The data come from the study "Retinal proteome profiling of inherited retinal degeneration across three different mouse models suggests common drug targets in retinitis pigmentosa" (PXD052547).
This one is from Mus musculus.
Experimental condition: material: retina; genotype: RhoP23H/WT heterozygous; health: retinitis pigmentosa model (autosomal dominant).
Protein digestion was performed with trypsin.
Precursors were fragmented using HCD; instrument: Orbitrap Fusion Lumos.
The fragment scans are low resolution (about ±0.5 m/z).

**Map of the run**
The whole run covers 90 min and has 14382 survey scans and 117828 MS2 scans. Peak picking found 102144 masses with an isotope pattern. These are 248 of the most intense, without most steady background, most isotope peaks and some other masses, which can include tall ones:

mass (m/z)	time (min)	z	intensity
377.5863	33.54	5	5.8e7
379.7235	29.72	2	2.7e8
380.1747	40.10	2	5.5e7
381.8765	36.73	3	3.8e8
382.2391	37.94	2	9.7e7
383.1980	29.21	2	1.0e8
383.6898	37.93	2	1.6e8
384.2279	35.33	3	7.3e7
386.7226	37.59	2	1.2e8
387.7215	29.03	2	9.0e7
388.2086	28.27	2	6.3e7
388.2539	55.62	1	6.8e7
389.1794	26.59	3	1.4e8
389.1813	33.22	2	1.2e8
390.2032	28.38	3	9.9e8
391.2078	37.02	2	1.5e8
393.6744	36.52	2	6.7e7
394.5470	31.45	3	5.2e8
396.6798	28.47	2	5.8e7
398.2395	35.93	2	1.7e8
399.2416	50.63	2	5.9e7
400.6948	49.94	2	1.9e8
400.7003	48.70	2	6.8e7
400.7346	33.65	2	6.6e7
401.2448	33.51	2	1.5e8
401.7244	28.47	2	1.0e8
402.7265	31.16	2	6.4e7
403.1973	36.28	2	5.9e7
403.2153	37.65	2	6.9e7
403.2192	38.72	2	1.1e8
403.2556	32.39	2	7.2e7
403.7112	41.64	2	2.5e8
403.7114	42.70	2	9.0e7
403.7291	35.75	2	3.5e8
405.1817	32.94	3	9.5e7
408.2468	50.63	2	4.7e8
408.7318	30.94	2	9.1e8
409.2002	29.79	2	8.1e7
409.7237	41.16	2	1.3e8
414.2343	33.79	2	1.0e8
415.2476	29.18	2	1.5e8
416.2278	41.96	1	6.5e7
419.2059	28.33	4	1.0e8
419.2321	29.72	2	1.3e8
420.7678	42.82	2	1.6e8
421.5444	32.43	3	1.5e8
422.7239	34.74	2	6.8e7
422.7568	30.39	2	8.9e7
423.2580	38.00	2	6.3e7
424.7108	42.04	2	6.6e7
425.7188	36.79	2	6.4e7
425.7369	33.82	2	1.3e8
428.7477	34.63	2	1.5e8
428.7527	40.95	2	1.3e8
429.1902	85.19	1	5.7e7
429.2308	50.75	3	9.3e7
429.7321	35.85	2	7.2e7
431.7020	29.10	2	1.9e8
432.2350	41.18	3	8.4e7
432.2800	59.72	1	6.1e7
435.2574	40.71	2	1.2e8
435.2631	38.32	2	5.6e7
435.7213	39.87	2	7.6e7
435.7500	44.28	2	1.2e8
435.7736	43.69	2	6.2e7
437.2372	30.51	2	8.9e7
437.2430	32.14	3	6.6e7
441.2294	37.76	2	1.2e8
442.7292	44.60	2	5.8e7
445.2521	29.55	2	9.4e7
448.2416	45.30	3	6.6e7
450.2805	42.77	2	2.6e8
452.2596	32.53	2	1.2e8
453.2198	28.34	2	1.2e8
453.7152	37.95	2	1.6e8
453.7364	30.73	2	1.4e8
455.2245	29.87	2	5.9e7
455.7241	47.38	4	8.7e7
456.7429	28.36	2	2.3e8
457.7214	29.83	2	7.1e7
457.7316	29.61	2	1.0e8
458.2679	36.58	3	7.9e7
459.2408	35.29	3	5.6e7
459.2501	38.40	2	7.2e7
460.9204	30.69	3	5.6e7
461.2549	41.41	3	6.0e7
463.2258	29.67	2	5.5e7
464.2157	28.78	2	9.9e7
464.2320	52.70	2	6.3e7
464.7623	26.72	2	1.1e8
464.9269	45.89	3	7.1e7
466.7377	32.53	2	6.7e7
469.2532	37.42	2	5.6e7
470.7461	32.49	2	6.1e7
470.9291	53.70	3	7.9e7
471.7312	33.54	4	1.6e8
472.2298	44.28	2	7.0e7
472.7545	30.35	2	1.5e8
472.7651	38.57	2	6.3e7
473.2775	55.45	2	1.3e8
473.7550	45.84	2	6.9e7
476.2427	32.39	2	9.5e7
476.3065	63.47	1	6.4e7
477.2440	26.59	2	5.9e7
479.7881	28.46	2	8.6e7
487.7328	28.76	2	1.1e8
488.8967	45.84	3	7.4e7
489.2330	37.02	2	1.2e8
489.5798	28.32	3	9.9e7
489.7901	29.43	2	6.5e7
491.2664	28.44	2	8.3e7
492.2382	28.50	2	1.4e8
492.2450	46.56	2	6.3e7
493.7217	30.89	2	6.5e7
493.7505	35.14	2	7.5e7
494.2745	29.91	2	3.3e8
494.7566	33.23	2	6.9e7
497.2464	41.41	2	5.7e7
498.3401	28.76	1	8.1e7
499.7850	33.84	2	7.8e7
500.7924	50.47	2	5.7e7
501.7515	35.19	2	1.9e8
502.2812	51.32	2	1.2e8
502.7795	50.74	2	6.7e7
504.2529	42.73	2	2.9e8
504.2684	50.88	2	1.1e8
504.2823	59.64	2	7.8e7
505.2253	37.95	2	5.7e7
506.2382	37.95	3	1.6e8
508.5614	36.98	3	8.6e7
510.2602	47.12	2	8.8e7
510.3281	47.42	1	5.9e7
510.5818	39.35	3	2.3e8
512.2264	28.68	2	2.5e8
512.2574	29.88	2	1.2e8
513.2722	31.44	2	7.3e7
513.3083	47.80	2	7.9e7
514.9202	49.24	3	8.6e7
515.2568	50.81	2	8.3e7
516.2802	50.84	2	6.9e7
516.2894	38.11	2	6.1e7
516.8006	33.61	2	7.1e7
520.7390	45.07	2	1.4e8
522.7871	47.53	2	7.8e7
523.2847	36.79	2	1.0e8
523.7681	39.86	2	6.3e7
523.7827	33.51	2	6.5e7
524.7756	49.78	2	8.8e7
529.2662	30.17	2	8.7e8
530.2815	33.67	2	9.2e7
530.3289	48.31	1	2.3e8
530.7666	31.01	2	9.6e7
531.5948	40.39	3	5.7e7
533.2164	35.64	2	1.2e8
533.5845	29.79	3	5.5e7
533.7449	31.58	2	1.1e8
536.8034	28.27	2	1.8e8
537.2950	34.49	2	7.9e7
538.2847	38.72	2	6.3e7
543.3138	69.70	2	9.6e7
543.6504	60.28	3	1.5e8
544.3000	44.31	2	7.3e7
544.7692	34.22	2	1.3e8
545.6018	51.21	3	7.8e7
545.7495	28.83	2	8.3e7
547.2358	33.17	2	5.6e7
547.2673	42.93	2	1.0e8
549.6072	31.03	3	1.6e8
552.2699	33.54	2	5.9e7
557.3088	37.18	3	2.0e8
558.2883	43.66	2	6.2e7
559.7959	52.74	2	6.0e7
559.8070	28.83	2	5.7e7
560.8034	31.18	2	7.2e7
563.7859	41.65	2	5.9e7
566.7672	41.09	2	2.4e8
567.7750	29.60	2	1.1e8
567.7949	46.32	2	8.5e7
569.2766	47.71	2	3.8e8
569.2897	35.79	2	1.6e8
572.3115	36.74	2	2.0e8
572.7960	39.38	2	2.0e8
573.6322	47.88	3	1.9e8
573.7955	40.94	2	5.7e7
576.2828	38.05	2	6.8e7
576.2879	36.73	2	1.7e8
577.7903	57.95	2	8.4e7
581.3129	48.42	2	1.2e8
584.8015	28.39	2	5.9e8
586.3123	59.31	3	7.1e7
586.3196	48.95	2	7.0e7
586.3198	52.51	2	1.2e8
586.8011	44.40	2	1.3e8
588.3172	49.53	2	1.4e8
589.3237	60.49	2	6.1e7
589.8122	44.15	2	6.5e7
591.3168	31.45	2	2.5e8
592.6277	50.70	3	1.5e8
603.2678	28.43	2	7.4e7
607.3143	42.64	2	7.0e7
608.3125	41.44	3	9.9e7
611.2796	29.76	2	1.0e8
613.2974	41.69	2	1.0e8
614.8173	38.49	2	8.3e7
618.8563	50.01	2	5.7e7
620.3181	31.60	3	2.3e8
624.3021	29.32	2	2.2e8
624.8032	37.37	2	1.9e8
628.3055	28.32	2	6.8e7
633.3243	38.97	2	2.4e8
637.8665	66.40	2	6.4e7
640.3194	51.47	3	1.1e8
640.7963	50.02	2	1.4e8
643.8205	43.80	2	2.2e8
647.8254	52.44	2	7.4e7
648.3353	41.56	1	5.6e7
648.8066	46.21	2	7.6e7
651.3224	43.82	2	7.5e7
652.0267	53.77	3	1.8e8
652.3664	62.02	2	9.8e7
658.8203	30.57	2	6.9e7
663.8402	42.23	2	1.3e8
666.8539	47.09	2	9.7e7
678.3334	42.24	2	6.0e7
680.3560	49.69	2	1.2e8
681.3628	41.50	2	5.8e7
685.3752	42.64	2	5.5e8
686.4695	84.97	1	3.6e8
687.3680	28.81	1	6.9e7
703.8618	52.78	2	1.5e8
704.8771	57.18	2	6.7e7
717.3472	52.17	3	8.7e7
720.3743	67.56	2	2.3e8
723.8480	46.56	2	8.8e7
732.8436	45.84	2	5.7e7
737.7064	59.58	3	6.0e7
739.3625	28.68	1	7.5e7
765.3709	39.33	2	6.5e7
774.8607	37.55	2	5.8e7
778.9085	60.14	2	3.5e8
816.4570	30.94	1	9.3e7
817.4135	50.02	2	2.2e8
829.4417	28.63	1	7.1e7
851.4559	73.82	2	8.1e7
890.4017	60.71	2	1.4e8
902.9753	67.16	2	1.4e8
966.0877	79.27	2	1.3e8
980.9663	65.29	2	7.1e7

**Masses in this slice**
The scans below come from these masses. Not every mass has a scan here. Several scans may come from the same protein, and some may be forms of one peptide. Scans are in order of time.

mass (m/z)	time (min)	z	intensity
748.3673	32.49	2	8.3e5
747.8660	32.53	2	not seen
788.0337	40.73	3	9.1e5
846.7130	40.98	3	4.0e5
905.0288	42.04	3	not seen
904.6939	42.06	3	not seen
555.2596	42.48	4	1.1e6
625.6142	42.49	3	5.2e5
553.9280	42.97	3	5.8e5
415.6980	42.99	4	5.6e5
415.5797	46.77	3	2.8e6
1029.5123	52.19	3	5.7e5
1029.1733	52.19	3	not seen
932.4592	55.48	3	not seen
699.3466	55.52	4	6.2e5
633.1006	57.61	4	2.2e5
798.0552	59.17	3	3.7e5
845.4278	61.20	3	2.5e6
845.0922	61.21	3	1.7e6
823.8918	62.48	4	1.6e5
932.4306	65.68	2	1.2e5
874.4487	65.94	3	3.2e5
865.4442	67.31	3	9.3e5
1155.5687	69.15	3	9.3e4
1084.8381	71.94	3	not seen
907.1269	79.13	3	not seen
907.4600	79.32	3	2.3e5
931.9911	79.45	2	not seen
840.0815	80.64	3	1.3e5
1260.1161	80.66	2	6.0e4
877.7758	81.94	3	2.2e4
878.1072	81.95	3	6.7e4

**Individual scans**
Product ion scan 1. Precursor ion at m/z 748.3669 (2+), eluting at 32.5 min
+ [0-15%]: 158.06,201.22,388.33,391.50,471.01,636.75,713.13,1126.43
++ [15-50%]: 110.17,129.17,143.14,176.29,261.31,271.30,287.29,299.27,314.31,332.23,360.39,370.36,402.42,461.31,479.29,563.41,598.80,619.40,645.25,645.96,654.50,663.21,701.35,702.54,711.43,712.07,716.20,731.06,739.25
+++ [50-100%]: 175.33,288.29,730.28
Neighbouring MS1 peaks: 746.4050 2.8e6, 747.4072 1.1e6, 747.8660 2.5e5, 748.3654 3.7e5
Fragment annotation:
175.33 y1+ +R
402.42 y3+ +VQ
645.25 y5+ +NE
563.41 y9++
598.80 y10++ +A
663.21 y11++ +Q
299.27 b3+ +GIQ
370.36 b4+ +A
619.40 b6-NH3+
143.14 a2+
271.30 a3+
479.29 a5+
739.25 parent-H2O++
110.17 H immonium
Peptide: GIQAHEVDNEVQR via the M+1 peak - strong, 85%; or GIQAHEVDN[+0.9840]EVQR - very weak, 10%

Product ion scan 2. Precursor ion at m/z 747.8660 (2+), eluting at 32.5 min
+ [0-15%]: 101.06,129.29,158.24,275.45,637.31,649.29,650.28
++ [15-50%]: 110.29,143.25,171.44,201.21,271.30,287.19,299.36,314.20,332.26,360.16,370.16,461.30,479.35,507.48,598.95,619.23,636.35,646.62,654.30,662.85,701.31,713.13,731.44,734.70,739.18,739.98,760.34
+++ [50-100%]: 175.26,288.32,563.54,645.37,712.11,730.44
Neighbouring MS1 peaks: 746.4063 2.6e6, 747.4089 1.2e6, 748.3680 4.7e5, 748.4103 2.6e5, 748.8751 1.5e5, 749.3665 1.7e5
Fragment annotation:
175.26 y1+ +R
645.37 y5+
760.34 y6+ +D
563.54 y9++ +HEV
598.95 y10++ +A
662.85 y11++ +Q
171.44 b2+ +GI
299.36 b3+ +Q
370.16 b4+ +A
507.48 b5+ +H
636.35 b6+ +E
158.24 y1-NH3+
143.25 a2+
271.30 a3+
479.35 a5+
739.18 parent-H2O++
110.29 H immonium
Peptide: GIQAHEVDNEVQR - very strong, 99%

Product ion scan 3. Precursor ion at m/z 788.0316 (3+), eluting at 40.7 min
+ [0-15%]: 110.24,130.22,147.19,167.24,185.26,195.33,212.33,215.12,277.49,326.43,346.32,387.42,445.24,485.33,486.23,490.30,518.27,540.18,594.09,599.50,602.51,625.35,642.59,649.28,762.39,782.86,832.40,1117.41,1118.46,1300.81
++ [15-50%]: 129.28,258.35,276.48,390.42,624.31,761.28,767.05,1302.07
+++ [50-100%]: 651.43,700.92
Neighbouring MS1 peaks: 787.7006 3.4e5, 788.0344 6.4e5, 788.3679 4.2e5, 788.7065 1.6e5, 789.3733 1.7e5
Fragment annotation:
147.19 y1+ +K
624.31 y5+
761.28 y6+ +H
832.40 y7+ +A
485.33 y8++ +H
602.51 y10++ +SF
1300.81 y11+ +P
1117.41 y19++
518.27 b4+
129.28 y1-H2O+
490.30 a4+
258.35 y2-H2O+ or b2-H2O+
110.24 H immonium
625.35 y5+ M+1
762.39 y6+ M+1
Peptide: KM[+15.9949]EIVDDDVPSFHAHGYQEK via the M+1 peak - moderate, 70%

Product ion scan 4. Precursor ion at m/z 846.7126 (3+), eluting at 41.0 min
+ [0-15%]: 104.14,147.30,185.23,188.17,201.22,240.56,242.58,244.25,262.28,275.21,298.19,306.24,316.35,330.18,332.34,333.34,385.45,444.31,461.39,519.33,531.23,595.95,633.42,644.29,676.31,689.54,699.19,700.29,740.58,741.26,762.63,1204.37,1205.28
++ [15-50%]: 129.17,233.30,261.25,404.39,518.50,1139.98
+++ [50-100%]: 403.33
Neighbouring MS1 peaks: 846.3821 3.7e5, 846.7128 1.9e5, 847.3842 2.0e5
Fragment annotation:
147.30 y1+ +K
275.21 y2+ +K
518.50 y5+ +GGE
633.42 y6+ +D
762.63 y7+ +E
261.25 b2+ +ME
332.34 b3+ +A
689.54 b6+ +EEV
129.17 y1-H2O+
233.30 a2+
444.31 y4-NH3+ or b4-NH3+
104.14 M immonium
519.33 y5+ M+1
Peptide: MEAEEVKEQINEDTEEDGGEKK via the M+1 peak - moderate, 75%; or MEAEEVKEQIN[+0.9840]EDTEEDGGEKK - very weak, 10%

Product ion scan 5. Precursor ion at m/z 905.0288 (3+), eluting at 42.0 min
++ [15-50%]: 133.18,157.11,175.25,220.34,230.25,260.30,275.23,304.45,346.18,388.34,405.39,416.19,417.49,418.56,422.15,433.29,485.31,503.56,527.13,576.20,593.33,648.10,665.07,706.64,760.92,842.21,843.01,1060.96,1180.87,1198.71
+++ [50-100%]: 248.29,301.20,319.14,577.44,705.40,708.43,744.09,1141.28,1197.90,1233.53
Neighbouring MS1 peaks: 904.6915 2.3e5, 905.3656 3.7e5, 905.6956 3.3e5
Fragment annotation:
175.25 y1+ +R
304.45 y2+ +E
417.49 y3+ +I
577.44 y4+ +C[+57.0215]
705.40 y5+ +Q
422.15 y6++ +H
665.07 y10++
708.43 y11++ +S
744.09 y12++ +A
760.92 y18+++
248.29 b2+ +C[+57.0215]S
319.14 b3+ +A
433.29 b4+ +N
593.33 b5+ +C[+57.0215]
157.11 y1-H2O+
301.20 b3-H2O+
416.19 b4-NH3+
576.20 b5-NH3+
133.18 a1+
220.34 a2+
405.39 a4+
1197.90 y19++ or y9+
Peptide: C[+57.0215]SANC[+57.0215]C[+57.0215]EDTQASMQQVHQC[+57.0215]IER via the M+1 peak - very weak, 30%; or C[+57.0215]SANC[+57.0215]C[+57.0215]EDTQASMQQ[+0.9840]VHQC[+57.0215]IER - very weak, 15%; or C[+57.0215]SANC[+57.0215]C[+57.0215]EDTQ[+0.9840]ASMQQVHQC[+57.0215]IER - very weak, 15%; or C[+57.0215]SANC[+57.0215]C[+57.0215]EDTQASMQ[+0.9840]QVHQC[+57.0215]IER - very weak, 15%

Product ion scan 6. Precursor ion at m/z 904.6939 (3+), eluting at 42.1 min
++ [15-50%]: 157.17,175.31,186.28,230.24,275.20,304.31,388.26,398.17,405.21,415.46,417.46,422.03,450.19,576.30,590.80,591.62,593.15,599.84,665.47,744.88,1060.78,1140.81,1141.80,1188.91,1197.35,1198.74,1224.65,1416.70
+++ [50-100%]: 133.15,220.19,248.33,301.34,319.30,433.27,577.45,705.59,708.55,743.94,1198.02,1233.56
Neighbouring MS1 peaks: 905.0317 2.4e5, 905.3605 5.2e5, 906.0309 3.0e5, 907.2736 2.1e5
Fragment annotation:
175.31 y1+ +R
304.31 y2+ +E
417.46 y3+ +I
577.45 y4+ +C[+57.0215]
705.59 y5+ +Q
422.03 y6++ +H
708.55 y11++
743.94 y12++ +A
1060.78 y17++
1140.81 y18++ +C[+57.0215]
248.33 b2+ +C[+57.0215]S
319.30 b3+ +A
433.27 b4+ +N
1188.91 y19-H2O++
230.24 b2-H2O+
415.46 b4-H2O+
576.30 b5-NH3+
133.15 a1+
220.19 a2+
Peptide: C[+57.0215]SANC[+57.0215]C[+57.0215]EDTQASMQQVHQC[+57.0215]IER - very strong, 99%

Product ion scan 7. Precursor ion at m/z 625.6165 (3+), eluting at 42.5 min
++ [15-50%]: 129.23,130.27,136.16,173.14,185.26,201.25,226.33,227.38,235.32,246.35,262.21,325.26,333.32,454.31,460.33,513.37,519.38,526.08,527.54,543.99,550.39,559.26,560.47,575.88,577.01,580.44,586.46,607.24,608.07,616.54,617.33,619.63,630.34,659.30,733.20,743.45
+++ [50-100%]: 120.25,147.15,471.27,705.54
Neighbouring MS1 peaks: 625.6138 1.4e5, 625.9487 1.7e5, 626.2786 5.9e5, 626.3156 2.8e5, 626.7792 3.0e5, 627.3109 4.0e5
Fragment annotation:
147.15 y1+ +Q
246.35 y2+ +V
471.27 y4+ +PQ
705.54 y6+ +PH
173.14 b2+ +GD
550.39 b10++
129.23 y1-H2O+
454.31 y4-NH3+
120.25 F immonium
136.16 Y immonium
Peptide: GDYKDNSDFGAPHPQVQ - strong, 90%

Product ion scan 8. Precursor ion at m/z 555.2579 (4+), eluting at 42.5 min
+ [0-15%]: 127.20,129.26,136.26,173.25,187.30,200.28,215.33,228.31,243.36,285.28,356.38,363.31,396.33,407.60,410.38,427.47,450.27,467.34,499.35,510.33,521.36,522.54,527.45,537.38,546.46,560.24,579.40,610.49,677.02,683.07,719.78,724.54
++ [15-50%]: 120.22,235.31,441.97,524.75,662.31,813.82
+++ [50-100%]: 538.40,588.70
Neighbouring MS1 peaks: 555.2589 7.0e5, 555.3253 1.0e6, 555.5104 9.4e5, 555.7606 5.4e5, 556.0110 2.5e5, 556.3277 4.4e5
Fragment annotation:
524.75 y9++
560.24 y10++ +A
588.70 y11++ +G
662.31 y12++ +F
441.97 y12+++
719.78 y13++ +D
173.25 b2+ +GD
579.40 b5+ +YKD
120.22 F immonium
136.26 Y immonium
Peptide: GDYKDNSDFGAPHPQVQ[+0.9840]SVR - very weak, 35%; or GDYKDNSDFGAPHPQ[+0.9840]VQSVR - very weak, 10%

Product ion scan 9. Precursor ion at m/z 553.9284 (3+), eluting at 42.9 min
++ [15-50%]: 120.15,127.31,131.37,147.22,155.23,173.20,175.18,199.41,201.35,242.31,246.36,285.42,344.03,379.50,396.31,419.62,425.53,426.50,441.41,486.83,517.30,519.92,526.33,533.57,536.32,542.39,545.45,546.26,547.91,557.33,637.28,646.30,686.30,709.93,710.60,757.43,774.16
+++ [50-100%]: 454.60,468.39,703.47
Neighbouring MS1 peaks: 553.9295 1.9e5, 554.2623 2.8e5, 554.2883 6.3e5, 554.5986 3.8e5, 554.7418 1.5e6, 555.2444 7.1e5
Fragment annotation:
175.18 y1+ +R
557.33 y4+ +MNH
686.30 y5+ +E
757.43 y6+ +A
379.50 y6++
709.93 y11++
774.16 y12++ +Q
242.31 b2+ +LQ
526.33 b4+ +FH
637.28 b5-H2O+
547.91 parent-H2O+++
120.15 F immonium
Peptide: LQFHETFAEMNHR - very strong, 99%

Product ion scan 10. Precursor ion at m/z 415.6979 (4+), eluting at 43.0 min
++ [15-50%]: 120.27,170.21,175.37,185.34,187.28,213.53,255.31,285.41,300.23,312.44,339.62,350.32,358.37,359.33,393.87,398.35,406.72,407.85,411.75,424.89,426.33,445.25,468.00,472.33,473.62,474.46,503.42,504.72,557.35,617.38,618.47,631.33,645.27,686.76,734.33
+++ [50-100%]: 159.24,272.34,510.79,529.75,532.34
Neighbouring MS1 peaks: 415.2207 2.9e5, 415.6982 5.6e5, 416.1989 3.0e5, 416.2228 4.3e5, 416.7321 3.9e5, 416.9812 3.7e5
Same neutral mass as scan 9, at another charge and at about the same time. Recurring here: scan 9's y1+, y4+ and y5+.
Fragment annotation:
175.37 y1+ +R
312.44 y2+ +H
426.33 y3+ +N
557.35 y4+ +M
686.76 y5+ +E
503.42 y8++ +TFA
424.89 y10+++ +HE
120.27 F immonium
Peptide: LQFHETFAEMNHR - very strong, 98%

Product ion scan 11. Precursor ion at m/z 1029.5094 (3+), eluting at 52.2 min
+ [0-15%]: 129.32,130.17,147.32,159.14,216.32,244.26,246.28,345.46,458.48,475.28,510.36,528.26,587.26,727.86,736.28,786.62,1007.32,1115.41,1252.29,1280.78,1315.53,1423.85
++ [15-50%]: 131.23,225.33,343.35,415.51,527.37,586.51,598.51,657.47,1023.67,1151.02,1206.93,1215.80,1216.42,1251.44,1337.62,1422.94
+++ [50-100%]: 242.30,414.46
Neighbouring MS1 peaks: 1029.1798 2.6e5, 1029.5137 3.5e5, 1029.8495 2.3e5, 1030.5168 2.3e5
Fragment annotation:
147.32 y1+ +K
246.28 y2+ +V
414.46 y4+ +PA
527.37 y5+ +L
598.51 y6+ +A
1151.02 y22++
1215.80 y23++ +E
1251.44 y24++ +A
1315.53 y25++ +Q
242.30 b2+ +LQ
343.35 b3+ +T
458.48 b4+ +D
657.47 b6+ +QA
786.62 b7+ +E
1280.78 b24++
1337.62 b25++ +L
129.32 y1-H2O+
130.17 y1-NH3+
1206.93 y23-H2O++
225.33 b2-NH3+
586.51 b5+ or y11++
159.14 W immonium
415.51 y4+ M+1
528.26 y5+ M+1
Peptide: LQTDQAEASKPTWGTQ[+0.9840]GDFSTTHALPAVK - weak, 40%; or LQTDQAEASKPTWGTQGDFSTTHALPAVK via the M+1 peak - very weak, 15%; or LQTDQ[+0.9840]AEASKPTWGTQGDFSTTHALPAVK - very weak, 5%

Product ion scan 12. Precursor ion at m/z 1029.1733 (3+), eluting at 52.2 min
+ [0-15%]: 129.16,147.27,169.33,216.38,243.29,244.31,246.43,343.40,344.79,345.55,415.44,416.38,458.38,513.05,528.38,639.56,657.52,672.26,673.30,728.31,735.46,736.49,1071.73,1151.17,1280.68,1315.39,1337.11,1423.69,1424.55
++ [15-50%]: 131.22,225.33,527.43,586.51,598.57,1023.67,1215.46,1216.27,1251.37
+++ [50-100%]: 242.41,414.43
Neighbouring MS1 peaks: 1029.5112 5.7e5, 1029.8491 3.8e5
Fragment annotation:
147.27 y1+ +K
246.43 y2+ +V
414.43 y4+ +PA
527.43 y5+ +L
598.57 y6+ +A
513.05 y10++
1071.73 y20++
1215.46 y23++ +EAS
242.41 b2+ +LQ
343.40 b3+ +T
458.38 b4+ +D
657.52 b6+ +QA
1337.11 b25++
225.33 b2-NH3+
639.56 b6-H2O+
586.51 b5+ or y11++
1023.67 parent-H2O+++
415.44 y4+ M+1
Peptide: LQTDQAEASKPTWGTQGDFSTTHALPAVK - strong, 90%

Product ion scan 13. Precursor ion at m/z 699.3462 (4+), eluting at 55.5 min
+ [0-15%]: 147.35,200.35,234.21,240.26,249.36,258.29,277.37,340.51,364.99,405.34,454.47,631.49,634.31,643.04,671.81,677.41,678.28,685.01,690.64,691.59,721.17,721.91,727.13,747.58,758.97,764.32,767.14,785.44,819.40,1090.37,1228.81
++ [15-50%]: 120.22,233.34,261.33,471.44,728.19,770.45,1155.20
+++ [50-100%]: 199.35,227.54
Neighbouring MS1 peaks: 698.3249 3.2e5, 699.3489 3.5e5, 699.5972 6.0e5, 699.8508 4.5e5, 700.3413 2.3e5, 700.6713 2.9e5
Fragment annotation:
147.35 y1+ +K
471.44 y4+ +PNL
631.49 y5+ +C[+57.0215]
364.99 y6++ +P
785.44 y7+ +G
767.14 y14++
1090.37 y19++
727.13 y19+++
770.45 y20+++ +E
819.40 y21+++ +F
227.54 b2+ +II
340.51 b3+ +I
454.47 y4-NH3+
199.35 a2+
764.32 y20-H2O+++ or b13-NH3++
120.22 F immonium
Peptide: IIIFEQENFQGHSHELSGPC[+57.0215]PNLK - strong, 90%

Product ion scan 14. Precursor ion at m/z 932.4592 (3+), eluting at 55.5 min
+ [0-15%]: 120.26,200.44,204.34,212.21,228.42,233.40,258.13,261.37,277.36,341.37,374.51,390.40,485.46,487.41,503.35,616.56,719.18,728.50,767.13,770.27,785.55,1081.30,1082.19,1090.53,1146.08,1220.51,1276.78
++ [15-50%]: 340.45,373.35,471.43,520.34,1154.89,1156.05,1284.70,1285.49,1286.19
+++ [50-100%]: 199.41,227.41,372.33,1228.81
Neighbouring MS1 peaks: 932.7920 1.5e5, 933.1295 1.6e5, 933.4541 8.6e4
Fragment annotation:
471.43 y4+
728.50 y6+ +PC[+57.0215]
785.55 y7+ +G
767.13 y14++
1154.89 y20++
770.27 y20+++
1284.70 y22++ +IF
227.41 b2+ +II
340.45 b3+ +I
487.41 b4+ +F
616.56 b5+ +E
1081.30 y19-H2O++
199.41 a2+
120.26 F immonium
Peptide: IIIFEQENFQGHSHELSGPC[+57.0215]PNLK via the M+1 peak - very weak, 30%; or IIIFEQEN[+0.9840]FQGHSHELSGPC[+57.0215]PNLK - very weak, 20%; or IIIFEQ[+0.9840]ENFQGHSHELSGPC[+57.0215]PNLK - very weak, 15%; or IIIFEQENFQ[+0.9840]GHSHELSGPC[+57.0215]PNLK - very weak, 15%

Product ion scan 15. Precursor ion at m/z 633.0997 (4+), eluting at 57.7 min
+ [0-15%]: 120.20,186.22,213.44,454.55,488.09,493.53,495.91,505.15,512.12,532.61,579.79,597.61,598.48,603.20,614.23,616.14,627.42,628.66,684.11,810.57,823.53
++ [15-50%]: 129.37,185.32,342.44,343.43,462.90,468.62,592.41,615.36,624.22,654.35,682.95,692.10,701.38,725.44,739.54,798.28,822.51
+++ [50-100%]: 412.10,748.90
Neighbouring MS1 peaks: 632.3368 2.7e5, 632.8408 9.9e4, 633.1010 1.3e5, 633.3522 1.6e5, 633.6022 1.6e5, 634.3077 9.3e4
Fragment annotation:
654.35 y5+
725.44 y6+ +A
822.51 y7+ +P
412.10 y7++
701.38 b7+
692.10 b14++
748.90 b15++ +L
798.28 b16++ +V
682.95 b14-H2O++
739.54 b15-H2O++
120.20 F immonium
823.53 y7+ M+1
Peptide: STKPSLSPGKPQSSLVIPASLFC[+57.0215]K - strong, 90%

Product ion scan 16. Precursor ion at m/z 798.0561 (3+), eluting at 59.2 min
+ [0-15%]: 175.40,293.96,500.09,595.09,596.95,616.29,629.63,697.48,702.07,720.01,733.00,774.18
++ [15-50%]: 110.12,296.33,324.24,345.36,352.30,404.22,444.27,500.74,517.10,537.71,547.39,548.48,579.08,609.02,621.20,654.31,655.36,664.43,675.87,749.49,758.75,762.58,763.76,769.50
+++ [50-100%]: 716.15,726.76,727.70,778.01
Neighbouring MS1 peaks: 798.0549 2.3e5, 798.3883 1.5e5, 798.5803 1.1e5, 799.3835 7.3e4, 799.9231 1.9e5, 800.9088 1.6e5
Fragment annotation:
175.40 y1+ +R
345.36 y3+ +LG
547.39 y5+ +SD
749.49 y7+ +SD
621.20 y11++
762.58 y14++ +PSV
726.76 y19+++
352.30 b3+ +TLH
697.48 b12++
616.29 b16+++
324.24 a3+
110.12 H immonium
Peptide: TLHWDTDPSVLQLHSDSDLGR - very weak, 30%; or EEVKEVYMGN[+0.9840]VIQGGEGQAPTR - very weak, 5%

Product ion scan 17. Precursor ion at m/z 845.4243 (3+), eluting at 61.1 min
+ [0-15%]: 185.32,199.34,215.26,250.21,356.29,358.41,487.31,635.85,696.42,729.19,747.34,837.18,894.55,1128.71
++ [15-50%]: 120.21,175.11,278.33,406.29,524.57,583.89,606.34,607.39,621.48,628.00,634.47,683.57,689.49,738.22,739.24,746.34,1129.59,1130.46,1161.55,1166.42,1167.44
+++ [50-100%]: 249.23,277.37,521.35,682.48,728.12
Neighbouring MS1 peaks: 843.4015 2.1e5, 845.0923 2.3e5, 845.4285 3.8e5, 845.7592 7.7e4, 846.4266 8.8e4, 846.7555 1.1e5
Fragment annotation:
175.11 y1+ +R
682.48 y6+
583.89 y11++
894.55 y17++
1129.59 y21++
277.37 b2+ +FE
406.29 b3+ +E
521.35 b4+ +D
1166.42 b10+
249.23 a2+
606.34 a5+
634.47 b5+ or y18+++
120.21 F immonium
683.57 y6+ M+1
Peptide: FEEDIINSMSN[+0.9840]SPATSKPPVTLR - very weak, 35%; or FEEDIIN[+0.9840]SMSNSPATSKPPVTLR - very weak, 30%; or FEEDIINSMSNSPATSKPPVTLR via the M+1 peak - very weak, 20%

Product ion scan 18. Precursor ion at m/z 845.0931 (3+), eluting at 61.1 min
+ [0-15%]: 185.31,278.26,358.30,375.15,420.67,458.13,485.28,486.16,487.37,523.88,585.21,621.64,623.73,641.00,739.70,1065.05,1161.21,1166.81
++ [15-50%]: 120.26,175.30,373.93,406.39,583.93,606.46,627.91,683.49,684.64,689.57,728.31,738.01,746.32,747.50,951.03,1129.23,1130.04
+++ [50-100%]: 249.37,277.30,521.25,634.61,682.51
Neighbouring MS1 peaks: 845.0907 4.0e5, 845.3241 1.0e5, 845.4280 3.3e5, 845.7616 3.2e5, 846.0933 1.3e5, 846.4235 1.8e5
Fragment annotation:
175.30 y1+ +R
682.51 y6+
1166.81 y11+
583.93 y11++
728.31 y14++ +SNS
1065.05 y20++
1129.23 y21++ +E
277.30 b2+ +FE
406.39 b3+ +E
521.25 b4+ +D
747.50 b6+ +II
641.00 b11++
249.37 a2+
606.46 a5+
120.26 F immonium
683.49 y6+ M+1
Peptide: FEEDIINSMSNSPATSKPPVTLR - very strong, 99%

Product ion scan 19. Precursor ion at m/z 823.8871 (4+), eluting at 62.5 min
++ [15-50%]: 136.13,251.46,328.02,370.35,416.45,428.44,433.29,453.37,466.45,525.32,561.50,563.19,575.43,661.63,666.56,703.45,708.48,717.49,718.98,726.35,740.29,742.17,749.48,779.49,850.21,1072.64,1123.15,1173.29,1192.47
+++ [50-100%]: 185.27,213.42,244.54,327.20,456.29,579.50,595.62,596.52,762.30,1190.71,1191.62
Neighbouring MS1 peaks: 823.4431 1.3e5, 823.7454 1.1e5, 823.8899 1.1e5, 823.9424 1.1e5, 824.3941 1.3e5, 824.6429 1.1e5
Fragment annotation:
466.45 y4+
579.50 y5+ +L
742.17 y6+ +Y
428.44 y7++ +L
1190.71 y10+ +DGY
453.37 b4+
525.32 b10++
850.21 b16++
740.29 b20+++
136.13 Y immonium
Peptide: SLHDPDGQ[+0.9840]VVTYVSEAHEHDGYLYLGSFR - very weak, 15%; or SLHDPDGQVVTYVSEAHEHDGYLYLGSFR via the M+1 peak - very weak, 10%

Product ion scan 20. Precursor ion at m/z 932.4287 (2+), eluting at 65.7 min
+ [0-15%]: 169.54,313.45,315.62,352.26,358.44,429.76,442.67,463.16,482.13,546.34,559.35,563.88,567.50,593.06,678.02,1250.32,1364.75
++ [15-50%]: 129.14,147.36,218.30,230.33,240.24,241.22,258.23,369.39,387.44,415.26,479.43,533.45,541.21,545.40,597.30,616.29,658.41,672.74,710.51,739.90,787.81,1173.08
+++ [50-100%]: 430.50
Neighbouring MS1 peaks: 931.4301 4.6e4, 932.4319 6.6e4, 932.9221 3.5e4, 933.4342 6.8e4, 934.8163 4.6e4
Fragment annotation:
147.36 y1+ +K
430.50 y4+ +PSV
545.40 y5+ +D
658.41 y6+ +L
787.81 y7+ +E
1364.75 y12+
258.23 b2+ +EQ
387.44 b3+ +E
672.74 b6+ +LDG
240.24 b2-H2O+
369.39 b3-H2O+
230.33 a2+
Peptide: EQELDGFEEELDPSVK - very strong, 99%

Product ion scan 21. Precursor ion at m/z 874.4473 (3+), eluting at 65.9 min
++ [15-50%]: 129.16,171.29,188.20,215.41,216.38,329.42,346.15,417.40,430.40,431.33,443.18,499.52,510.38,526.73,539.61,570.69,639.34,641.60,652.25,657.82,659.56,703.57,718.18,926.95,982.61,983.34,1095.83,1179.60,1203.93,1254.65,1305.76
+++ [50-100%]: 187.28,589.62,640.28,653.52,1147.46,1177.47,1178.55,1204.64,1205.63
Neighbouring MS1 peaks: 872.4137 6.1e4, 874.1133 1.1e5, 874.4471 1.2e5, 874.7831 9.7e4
Fragment annotation:
1177.47 y10+
589.62 y10++
1305.76 y11+ +K
653.52 y11++
718.18 y12++ +E
982.61 y17++
1203.93 y21++
215.41 b2+ +LT
329.42 b3+ +N
430.40 b4+ +T
703.57 y6-NH3+
187.28 a2+
Peptide: LTNTNLLFVVAEKPLC[+57.0215]SQC[+57.0215]EAGR via the M+1 peak - weak, 50%

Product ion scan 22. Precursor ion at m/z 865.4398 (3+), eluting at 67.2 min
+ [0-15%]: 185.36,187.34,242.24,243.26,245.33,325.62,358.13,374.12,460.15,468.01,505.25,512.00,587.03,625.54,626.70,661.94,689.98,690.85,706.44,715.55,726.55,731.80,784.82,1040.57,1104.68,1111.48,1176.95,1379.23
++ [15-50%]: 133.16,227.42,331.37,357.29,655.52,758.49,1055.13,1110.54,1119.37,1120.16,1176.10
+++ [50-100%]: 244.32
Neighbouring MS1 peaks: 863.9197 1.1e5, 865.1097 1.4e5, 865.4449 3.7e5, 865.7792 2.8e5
Fragment annotation:
331.37 y3+ +PSK
655.52 y6+ +PLN
726.55 y7+ +A
689.98 y13++
758.49 y14++ +H
1055.13 y19++
1176.10 y21++ +LQ[+0.9840]
784.82 y21+++
244.32 b2+ +DQ
357.29 b3+ +L
706.44 a6+
358.13 b3+ M+1
Peptide: DQLQ[+0.9840]TFSEEHPVLLTEAPLNPSK - weak, 55%; or DQLQTFSEEHPVLLTEAPLNPSK via the M+1 peak - very weak, 30%

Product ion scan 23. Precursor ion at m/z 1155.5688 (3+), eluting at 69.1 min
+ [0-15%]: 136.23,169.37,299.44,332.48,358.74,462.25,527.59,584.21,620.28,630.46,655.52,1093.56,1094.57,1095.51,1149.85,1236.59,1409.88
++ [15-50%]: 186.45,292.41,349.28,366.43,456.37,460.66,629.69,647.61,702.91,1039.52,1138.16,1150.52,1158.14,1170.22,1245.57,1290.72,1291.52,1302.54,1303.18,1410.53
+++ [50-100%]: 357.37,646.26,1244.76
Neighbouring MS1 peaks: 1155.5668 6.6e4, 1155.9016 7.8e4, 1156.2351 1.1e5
Fragment annotation:
357.37 y3+ +PIK
456.37 y4+ +V
646.26 y11++
702.91 y12++ +L
1039.52 y18++
1244.76 y22++
1302.54 y23++ +D
1409.88 y25++ +SQ
186.45 b2+ +GQ
349.28 b3+ +Y
647.61 b6+ +QGL
1149.85 parent-H2O+++
136.23 Y immonium
Peptide: GQYQGLSQDPNSLSNLDQDLPN[+0.9840]NMIHQVPIK - very weak, 35%; or GQYQGLSQDPNSLSNLDQDLPNN[+0.9840]MIHQVPIK - very weak, 35%; or GQYQGLSQDPNSLSNLDQDLPNNMIHQ[+0.9840]VPIK - very weak, 5%; or GQYQGLSQDPNSLSN[+0.9840]LDQDLPNNMIHQVPIK - very weak, 5%

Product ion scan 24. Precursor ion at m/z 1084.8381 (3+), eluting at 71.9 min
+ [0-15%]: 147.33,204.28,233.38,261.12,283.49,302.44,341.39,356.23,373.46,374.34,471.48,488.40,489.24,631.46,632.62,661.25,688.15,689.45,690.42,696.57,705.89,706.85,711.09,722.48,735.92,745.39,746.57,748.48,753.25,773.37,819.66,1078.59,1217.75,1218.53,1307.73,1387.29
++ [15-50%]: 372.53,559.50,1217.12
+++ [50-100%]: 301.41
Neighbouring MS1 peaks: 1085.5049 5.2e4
Fragment annotation:
147.33 y1+ +K
204.28 y2+ +G
301.41 y3+ +P
372.53 y4+ +A
471.48 y5+ +V
631.46 y6+ +C[+57.0215]
745.39 y7+ +N
1307.73 y12+
711.09 y13++ +L
1217.12 y22++
488.40 b5+
559.50 b6+ +A
819.66 b8+ +FL
689.45 b7-NH3+
746.57 y7+ M+1
Peptide: NSSAQAFLGPENPEEPYLDGINYNC[+57.0215]VAPGK via the M+1 peak - strong, 85%

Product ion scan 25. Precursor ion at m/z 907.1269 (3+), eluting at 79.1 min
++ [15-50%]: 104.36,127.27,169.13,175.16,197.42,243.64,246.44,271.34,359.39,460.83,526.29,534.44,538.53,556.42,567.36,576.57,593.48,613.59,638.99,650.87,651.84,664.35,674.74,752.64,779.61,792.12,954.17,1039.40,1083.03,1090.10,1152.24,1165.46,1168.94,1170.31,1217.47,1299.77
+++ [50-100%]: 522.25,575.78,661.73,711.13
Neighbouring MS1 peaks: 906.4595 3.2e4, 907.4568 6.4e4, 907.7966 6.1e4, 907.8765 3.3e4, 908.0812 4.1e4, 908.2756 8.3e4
Fragment annotation:
175.16 y1+ +R
246.44 y2+ +A
359.39 y3+ +L
522.25 y4+ +Y
593.48 y5+ +A
664.35 y6+ +A
779.61 y7+ +D
1168.94 y11+
1299.77 y12+ +M
197.42 b2+ +VP
752.64 b7+
661.73 b13++
711.13 b14++ +V
104.36 M immonium
Peptide: VPPETIDSVIVGNVMQSSSDAAYLAR - strong, 90%

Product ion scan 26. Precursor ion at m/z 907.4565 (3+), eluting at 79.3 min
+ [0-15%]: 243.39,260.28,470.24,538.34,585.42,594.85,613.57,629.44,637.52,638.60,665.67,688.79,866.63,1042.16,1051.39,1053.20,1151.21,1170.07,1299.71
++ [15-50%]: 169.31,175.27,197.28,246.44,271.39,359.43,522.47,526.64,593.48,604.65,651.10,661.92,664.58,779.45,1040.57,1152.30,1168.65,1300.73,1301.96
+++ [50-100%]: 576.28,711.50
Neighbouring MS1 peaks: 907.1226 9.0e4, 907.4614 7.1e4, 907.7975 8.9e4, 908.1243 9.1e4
Compared with scan 25, this peptide measures about 0.99 Da heavier. Recurring here: scan 25's y2+, y3+, y4+, y5+, y6+, y7+, y11+ and y12+.
Fragment annotation:
175.27 y1+ +R
246.44 y2+ +A
359.43 y3+ +L
522.47 y4+ +Y
593.48 y5+ +A
664.58 y6+ +A
779.45 y7+ +D
866.63 y8+ +S
1040.57 y10+ +SS
1168.65 y11+ +Q
1299.71 y12+ +M
197.28 b2+ +VP
637.52 b6+
526.64 b10++
604.65 b12++ +VG
661.92 b13++ +N[+0.9840]
711.50 b14++ +V
169.31 a2+
576.28 b11++ or y5-NH3+
665.67 y6+ M+1
Peptide: VPPETIDSVIVGN[+0.9840]VMQSSSDAAYLAR - weak, 55%; or VPPETIDSVIVGNVMQSSSDAAYLAR via the M+1 peak - very weak, 15%

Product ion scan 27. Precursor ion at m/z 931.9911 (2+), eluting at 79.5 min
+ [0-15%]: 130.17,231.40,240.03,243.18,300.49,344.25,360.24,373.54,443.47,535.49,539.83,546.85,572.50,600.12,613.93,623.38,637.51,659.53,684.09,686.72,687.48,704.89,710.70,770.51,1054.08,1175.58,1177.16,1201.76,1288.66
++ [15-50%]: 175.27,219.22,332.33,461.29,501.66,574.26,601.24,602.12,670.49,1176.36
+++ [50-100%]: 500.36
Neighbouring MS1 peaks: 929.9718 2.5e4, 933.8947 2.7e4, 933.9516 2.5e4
Fragment annotation:
175.27 y1+ +R
500.36 y4+ +PVE
670.49 y6+ +GI
1288.66 y11+
219.22 b2+ +M[+15.9949]A
332.33 b3+ +L
461.29 b4+ +E
574.26 b5+ +L
687.48 b6+ +L
443.47 b4-H2O+
770.51 b7-H2O+
659.53 a6+
1175.58 y10+ or b10-NH3+
Peptide: M[+15.9949]ALELLTQEFGIPVER via the M+1 peak - strong, 90%

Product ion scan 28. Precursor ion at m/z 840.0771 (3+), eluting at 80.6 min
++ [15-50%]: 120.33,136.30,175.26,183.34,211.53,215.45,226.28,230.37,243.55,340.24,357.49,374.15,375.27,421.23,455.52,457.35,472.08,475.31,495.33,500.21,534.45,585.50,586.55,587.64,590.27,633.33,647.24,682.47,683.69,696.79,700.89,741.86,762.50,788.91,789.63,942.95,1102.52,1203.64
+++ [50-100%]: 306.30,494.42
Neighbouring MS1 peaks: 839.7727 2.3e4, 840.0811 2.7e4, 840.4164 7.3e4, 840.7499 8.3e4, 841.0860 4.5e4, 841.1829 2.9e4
Fragment annotation:
175.26 y1+ +R
306.30 y2+ +M
421.23 y3+ +D
211.53 y3++
534.45 y4+ +L
633.33 y5+ +V
762.50 y6+ +E
494.42 y8++ +PQ
1102.52 y9+ +D
683.69 y11++ +YT
788.91 y13++ +PL
243.55 b2+ +IE
357.49 b3+ +N
696.79 b6+ +PNQ
472.08 b8++ +FV
215.45 a2+
120.33 F immonium
136.30 Y immonium
Peptide: IENPNQFVPLYTDPQEVLDMR - very strong, 99%

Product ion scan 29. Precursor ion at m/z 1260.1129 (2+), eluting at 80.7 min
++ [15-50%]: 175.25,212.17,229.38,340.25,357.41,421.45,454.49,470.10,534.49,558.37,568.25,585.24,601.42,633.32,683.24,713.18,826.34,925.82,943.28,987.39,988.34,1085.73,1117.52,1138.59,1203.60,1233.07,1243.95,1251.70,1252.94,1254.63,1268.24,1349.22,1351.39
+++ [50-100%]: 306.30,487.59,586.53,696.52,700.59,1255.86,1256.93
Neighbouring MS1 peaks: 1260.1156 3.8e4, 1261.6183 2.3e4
Fragment annotation:
175.25 y1+ +R
306.30 y2+ +M
421.45 y3+ +D
534.49 y4+ +L
633.32 y5+ +V
987.39 y8+ +PQE
1203.60 y10+ +TD
1138.59 y19++
357.41 b3+ +IEN
454.49 b4+ +P
568.25 b5+ +N
696.52 b6+ +Q
340.25 b3-NH3+
826.34 b7-NH3+
988.34 y8+ M+1
Peptide: IENPNQFVPLYTDPQEVLDMR via the M+1 peak - weak, 60%; or IENPNQ[+0.9840]FVPLYTDPQEVLDMR - very weak, 15%; or IENPN[+0.9840]QFVPLYTDPQEVLDMR - very weak, 5%

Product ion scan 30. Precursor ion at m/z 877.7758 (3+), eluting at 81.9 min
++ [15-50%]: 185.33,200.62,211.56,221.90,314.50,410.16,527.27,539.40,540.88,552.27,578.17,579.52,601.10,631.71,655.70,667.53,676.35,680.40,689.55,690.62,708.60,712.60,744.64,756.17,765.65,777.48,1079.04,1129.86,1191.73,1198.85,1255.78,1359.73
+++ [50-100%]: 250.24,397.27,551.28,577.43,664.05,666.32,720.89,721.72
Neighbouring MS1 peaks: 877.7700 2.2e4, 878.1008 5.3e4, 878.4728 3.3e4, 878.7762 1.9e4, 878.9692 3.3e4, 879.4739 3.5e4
Fragment annotation:
551.28 y5+
666.32 y6+ +D
765.65 y7+ +V
1191.73 y11+
1198.85 b10+
664.05 b11++ +Q
720.89 b12++ +N
777.48 b13++ +I
Peptide: IDDFIHSLEQQNIALEVDAFGTR - strong, 90%

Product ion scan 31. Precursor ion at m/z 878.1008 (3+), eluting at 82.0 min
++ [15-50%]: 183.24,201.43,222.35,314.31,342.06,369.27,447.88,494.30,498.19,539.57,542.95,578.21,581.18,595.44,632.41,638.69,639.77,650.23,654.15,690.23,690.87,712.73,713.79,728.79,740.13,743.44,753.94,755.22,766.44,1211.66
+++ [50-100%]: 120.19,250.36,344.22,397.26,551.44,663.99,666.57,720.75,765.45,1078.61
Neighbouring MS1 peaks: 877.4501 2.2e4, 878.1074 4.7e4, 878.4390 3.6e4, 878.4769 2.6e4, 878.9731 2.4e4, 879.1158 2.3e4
Fragment annotation:
551.44 y5+
666.57 y6+ +D
765.45 y7+ +V
447.88 y8++ +E
1078.61 y10+ +AL
654.15 y12++ +N[+0.9840]I
344.22 b3+ +IDD
663.99 b11++
120.19 F immonium
766.44 y7+ M+1
Peptide: IDDFIHSLEQQN[+0.9840]IALEVDAFGTR - very weak, 25%; or IDDFIHSLEQQNIALEVDAFGTR via the M+1 peak - very weak, 20%; or IDDFIHSLEQQ[+0.9840]NIALEVDAFGTR - very weak, 15%; or IDDFIHSLEQ[+0.9840]QNIALEVDAFGTR - very weak, 15%

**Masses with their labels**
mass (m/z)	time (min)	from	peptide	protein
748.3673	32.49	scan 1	GIQAHEVDNEVQR via the M+1 peak	Abca8a
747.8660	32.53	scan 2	GIQAHEVDNEVQR	Abca8a
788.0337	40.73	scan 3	KM[+15.9949]EIVDDDVPSFHAHGYQEK via the M+1 peak (uncertain)	Crybb2, if the peptide is right
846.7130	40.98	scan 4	MEAEEVKEQINEDTEEDGGEKK via the M+1 peak (uncertain)	Hmgn5
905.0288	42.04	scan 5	C[+57.0215]SANC[+57.0215]C[+57.0215]EDTQASMQQVHQC[+57.0215]IER via the M+1 peak (only a guess)	Fam136a, if the peptide is right
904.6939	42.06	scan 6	C[+57.0215]SANC[+57.0215]C[+57.0215]EDTQASMQQVHQC[+57.0215]IER	Fam136a
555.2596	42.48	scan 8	GDYKDNSDFGAPHPQVQ[+0.9840]SVR (only a guess)	Crybb2, if the peptide is right
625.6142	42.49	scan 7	GDYKDNSDFGAPHPQVQ	Crybb2
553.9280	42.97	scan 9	LQFHETFAEMNHR	Cox4i2
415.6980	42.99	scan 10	LQFHETFAEMNHR	Cox4i2
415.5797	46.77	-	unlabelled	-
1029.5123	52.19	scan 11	LQTDQAEASKPTWGTQ[+0.9840]GDFSTTHALPAVK (only a guess)	Cadps, if the peptide is right
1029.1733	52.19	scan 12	LQTDQAEASKPTWGTQGDFSTTHALPAVK	Cadps
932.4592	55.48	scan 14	IIIFEQENFQGHSHELSGPC[+57.0215]PNLK via the M+1 peak (modification uncertain)	Crybb2
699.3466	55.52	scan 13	IIIFEQENFQGHSHELSGPC[+57.0215]PNLK	Crybb2
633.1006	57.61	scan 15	STKPSLSPGKPQSSLVIPASLFC[+57.0215]K	Gucy1a1
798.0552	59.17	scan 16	TLHWDTDPSVLQLHSDSDLGR (only a guess)	-
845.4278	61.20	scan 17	FEEDIINSMSN[+0.9840]SPATSKPPVTLR (modification uncertain)	Pcbp3
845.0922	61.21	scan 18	FEEDIINSMSNSPATSKPPVTLR	Pcbp3
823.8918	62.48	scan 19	SLHDPDGQ[+0.9840]VVTYVSEAHEHDGYLYLGSFR (only a guess)	Apmap, if the peptide is right
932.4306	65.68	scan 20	EQELDGFEEELDPSVK	Abca8a
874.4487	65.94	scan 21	LTNTNLLFVVAEKPLC[+57.0215]SQC[+57.0215]EAGR via the M+1 peak (only a guess)	Cacna2d2, if the peptide is right
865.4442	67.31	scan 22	DQLQ[+0.9840]TFSEEHPVLLTEAPLNPSK (uncertain)	Actr1b
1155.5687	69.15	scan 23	GQYQGLSQDPNSLSNLDQDLPN[+0.9840]NMIHQVPIK (only a guess)	Uggt1, if the peptide is right
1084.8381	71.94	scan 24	NSSAQAFLGPENPEEPYLDGINYNC[+57.0215]VAPGK via the M+1 peak	Smc1a
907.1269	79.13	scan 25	VPPETIDSVIVGNVMQSSSDAAYLAR	Acaa2
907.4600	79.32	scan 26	VPPETIDSVIVGN[+0.9840]VMQSSSDAAYLAR (uncertain)	Acaa2, if the peptide is right
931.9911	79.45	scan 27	M[+15.9949]ALELLTQEFGIPVER via the M+1 peak	Aars1
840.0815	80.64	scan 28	IENPNQFVPLYTDPQEVLDMR	Add2
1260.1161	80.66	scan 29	IENPNQFVPLYTDPQEVLDMR via the M+1 peak (modification uncertain)	Add2
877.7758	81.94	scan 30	IDDFIHSLEQQNIALEVDAFGTR	Abca8a
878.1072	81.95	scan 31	IDDFIHSLEQQN[+0.9840]IALEVDAFGTR (only a guess)	Abca8a, if the peptide is right

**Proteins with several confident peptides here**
- Scans 1, 2, 20 and 30: 3 peptides of ABC-type organic anion transporter ABCA8A (Abca8a, Q8K442). These scans cover residues 585-597, 923-945 and 1596-1611 of its 1620 residues. Scan 31 may belong here too.
- Scans 7, 13 and 14: 2 peptides of Beta-crystallin B2 (Crybb2, P62696). These scans cover residues 19-42 and 169-185 of its 205 residues. Scans 3 and 8 may belong here too.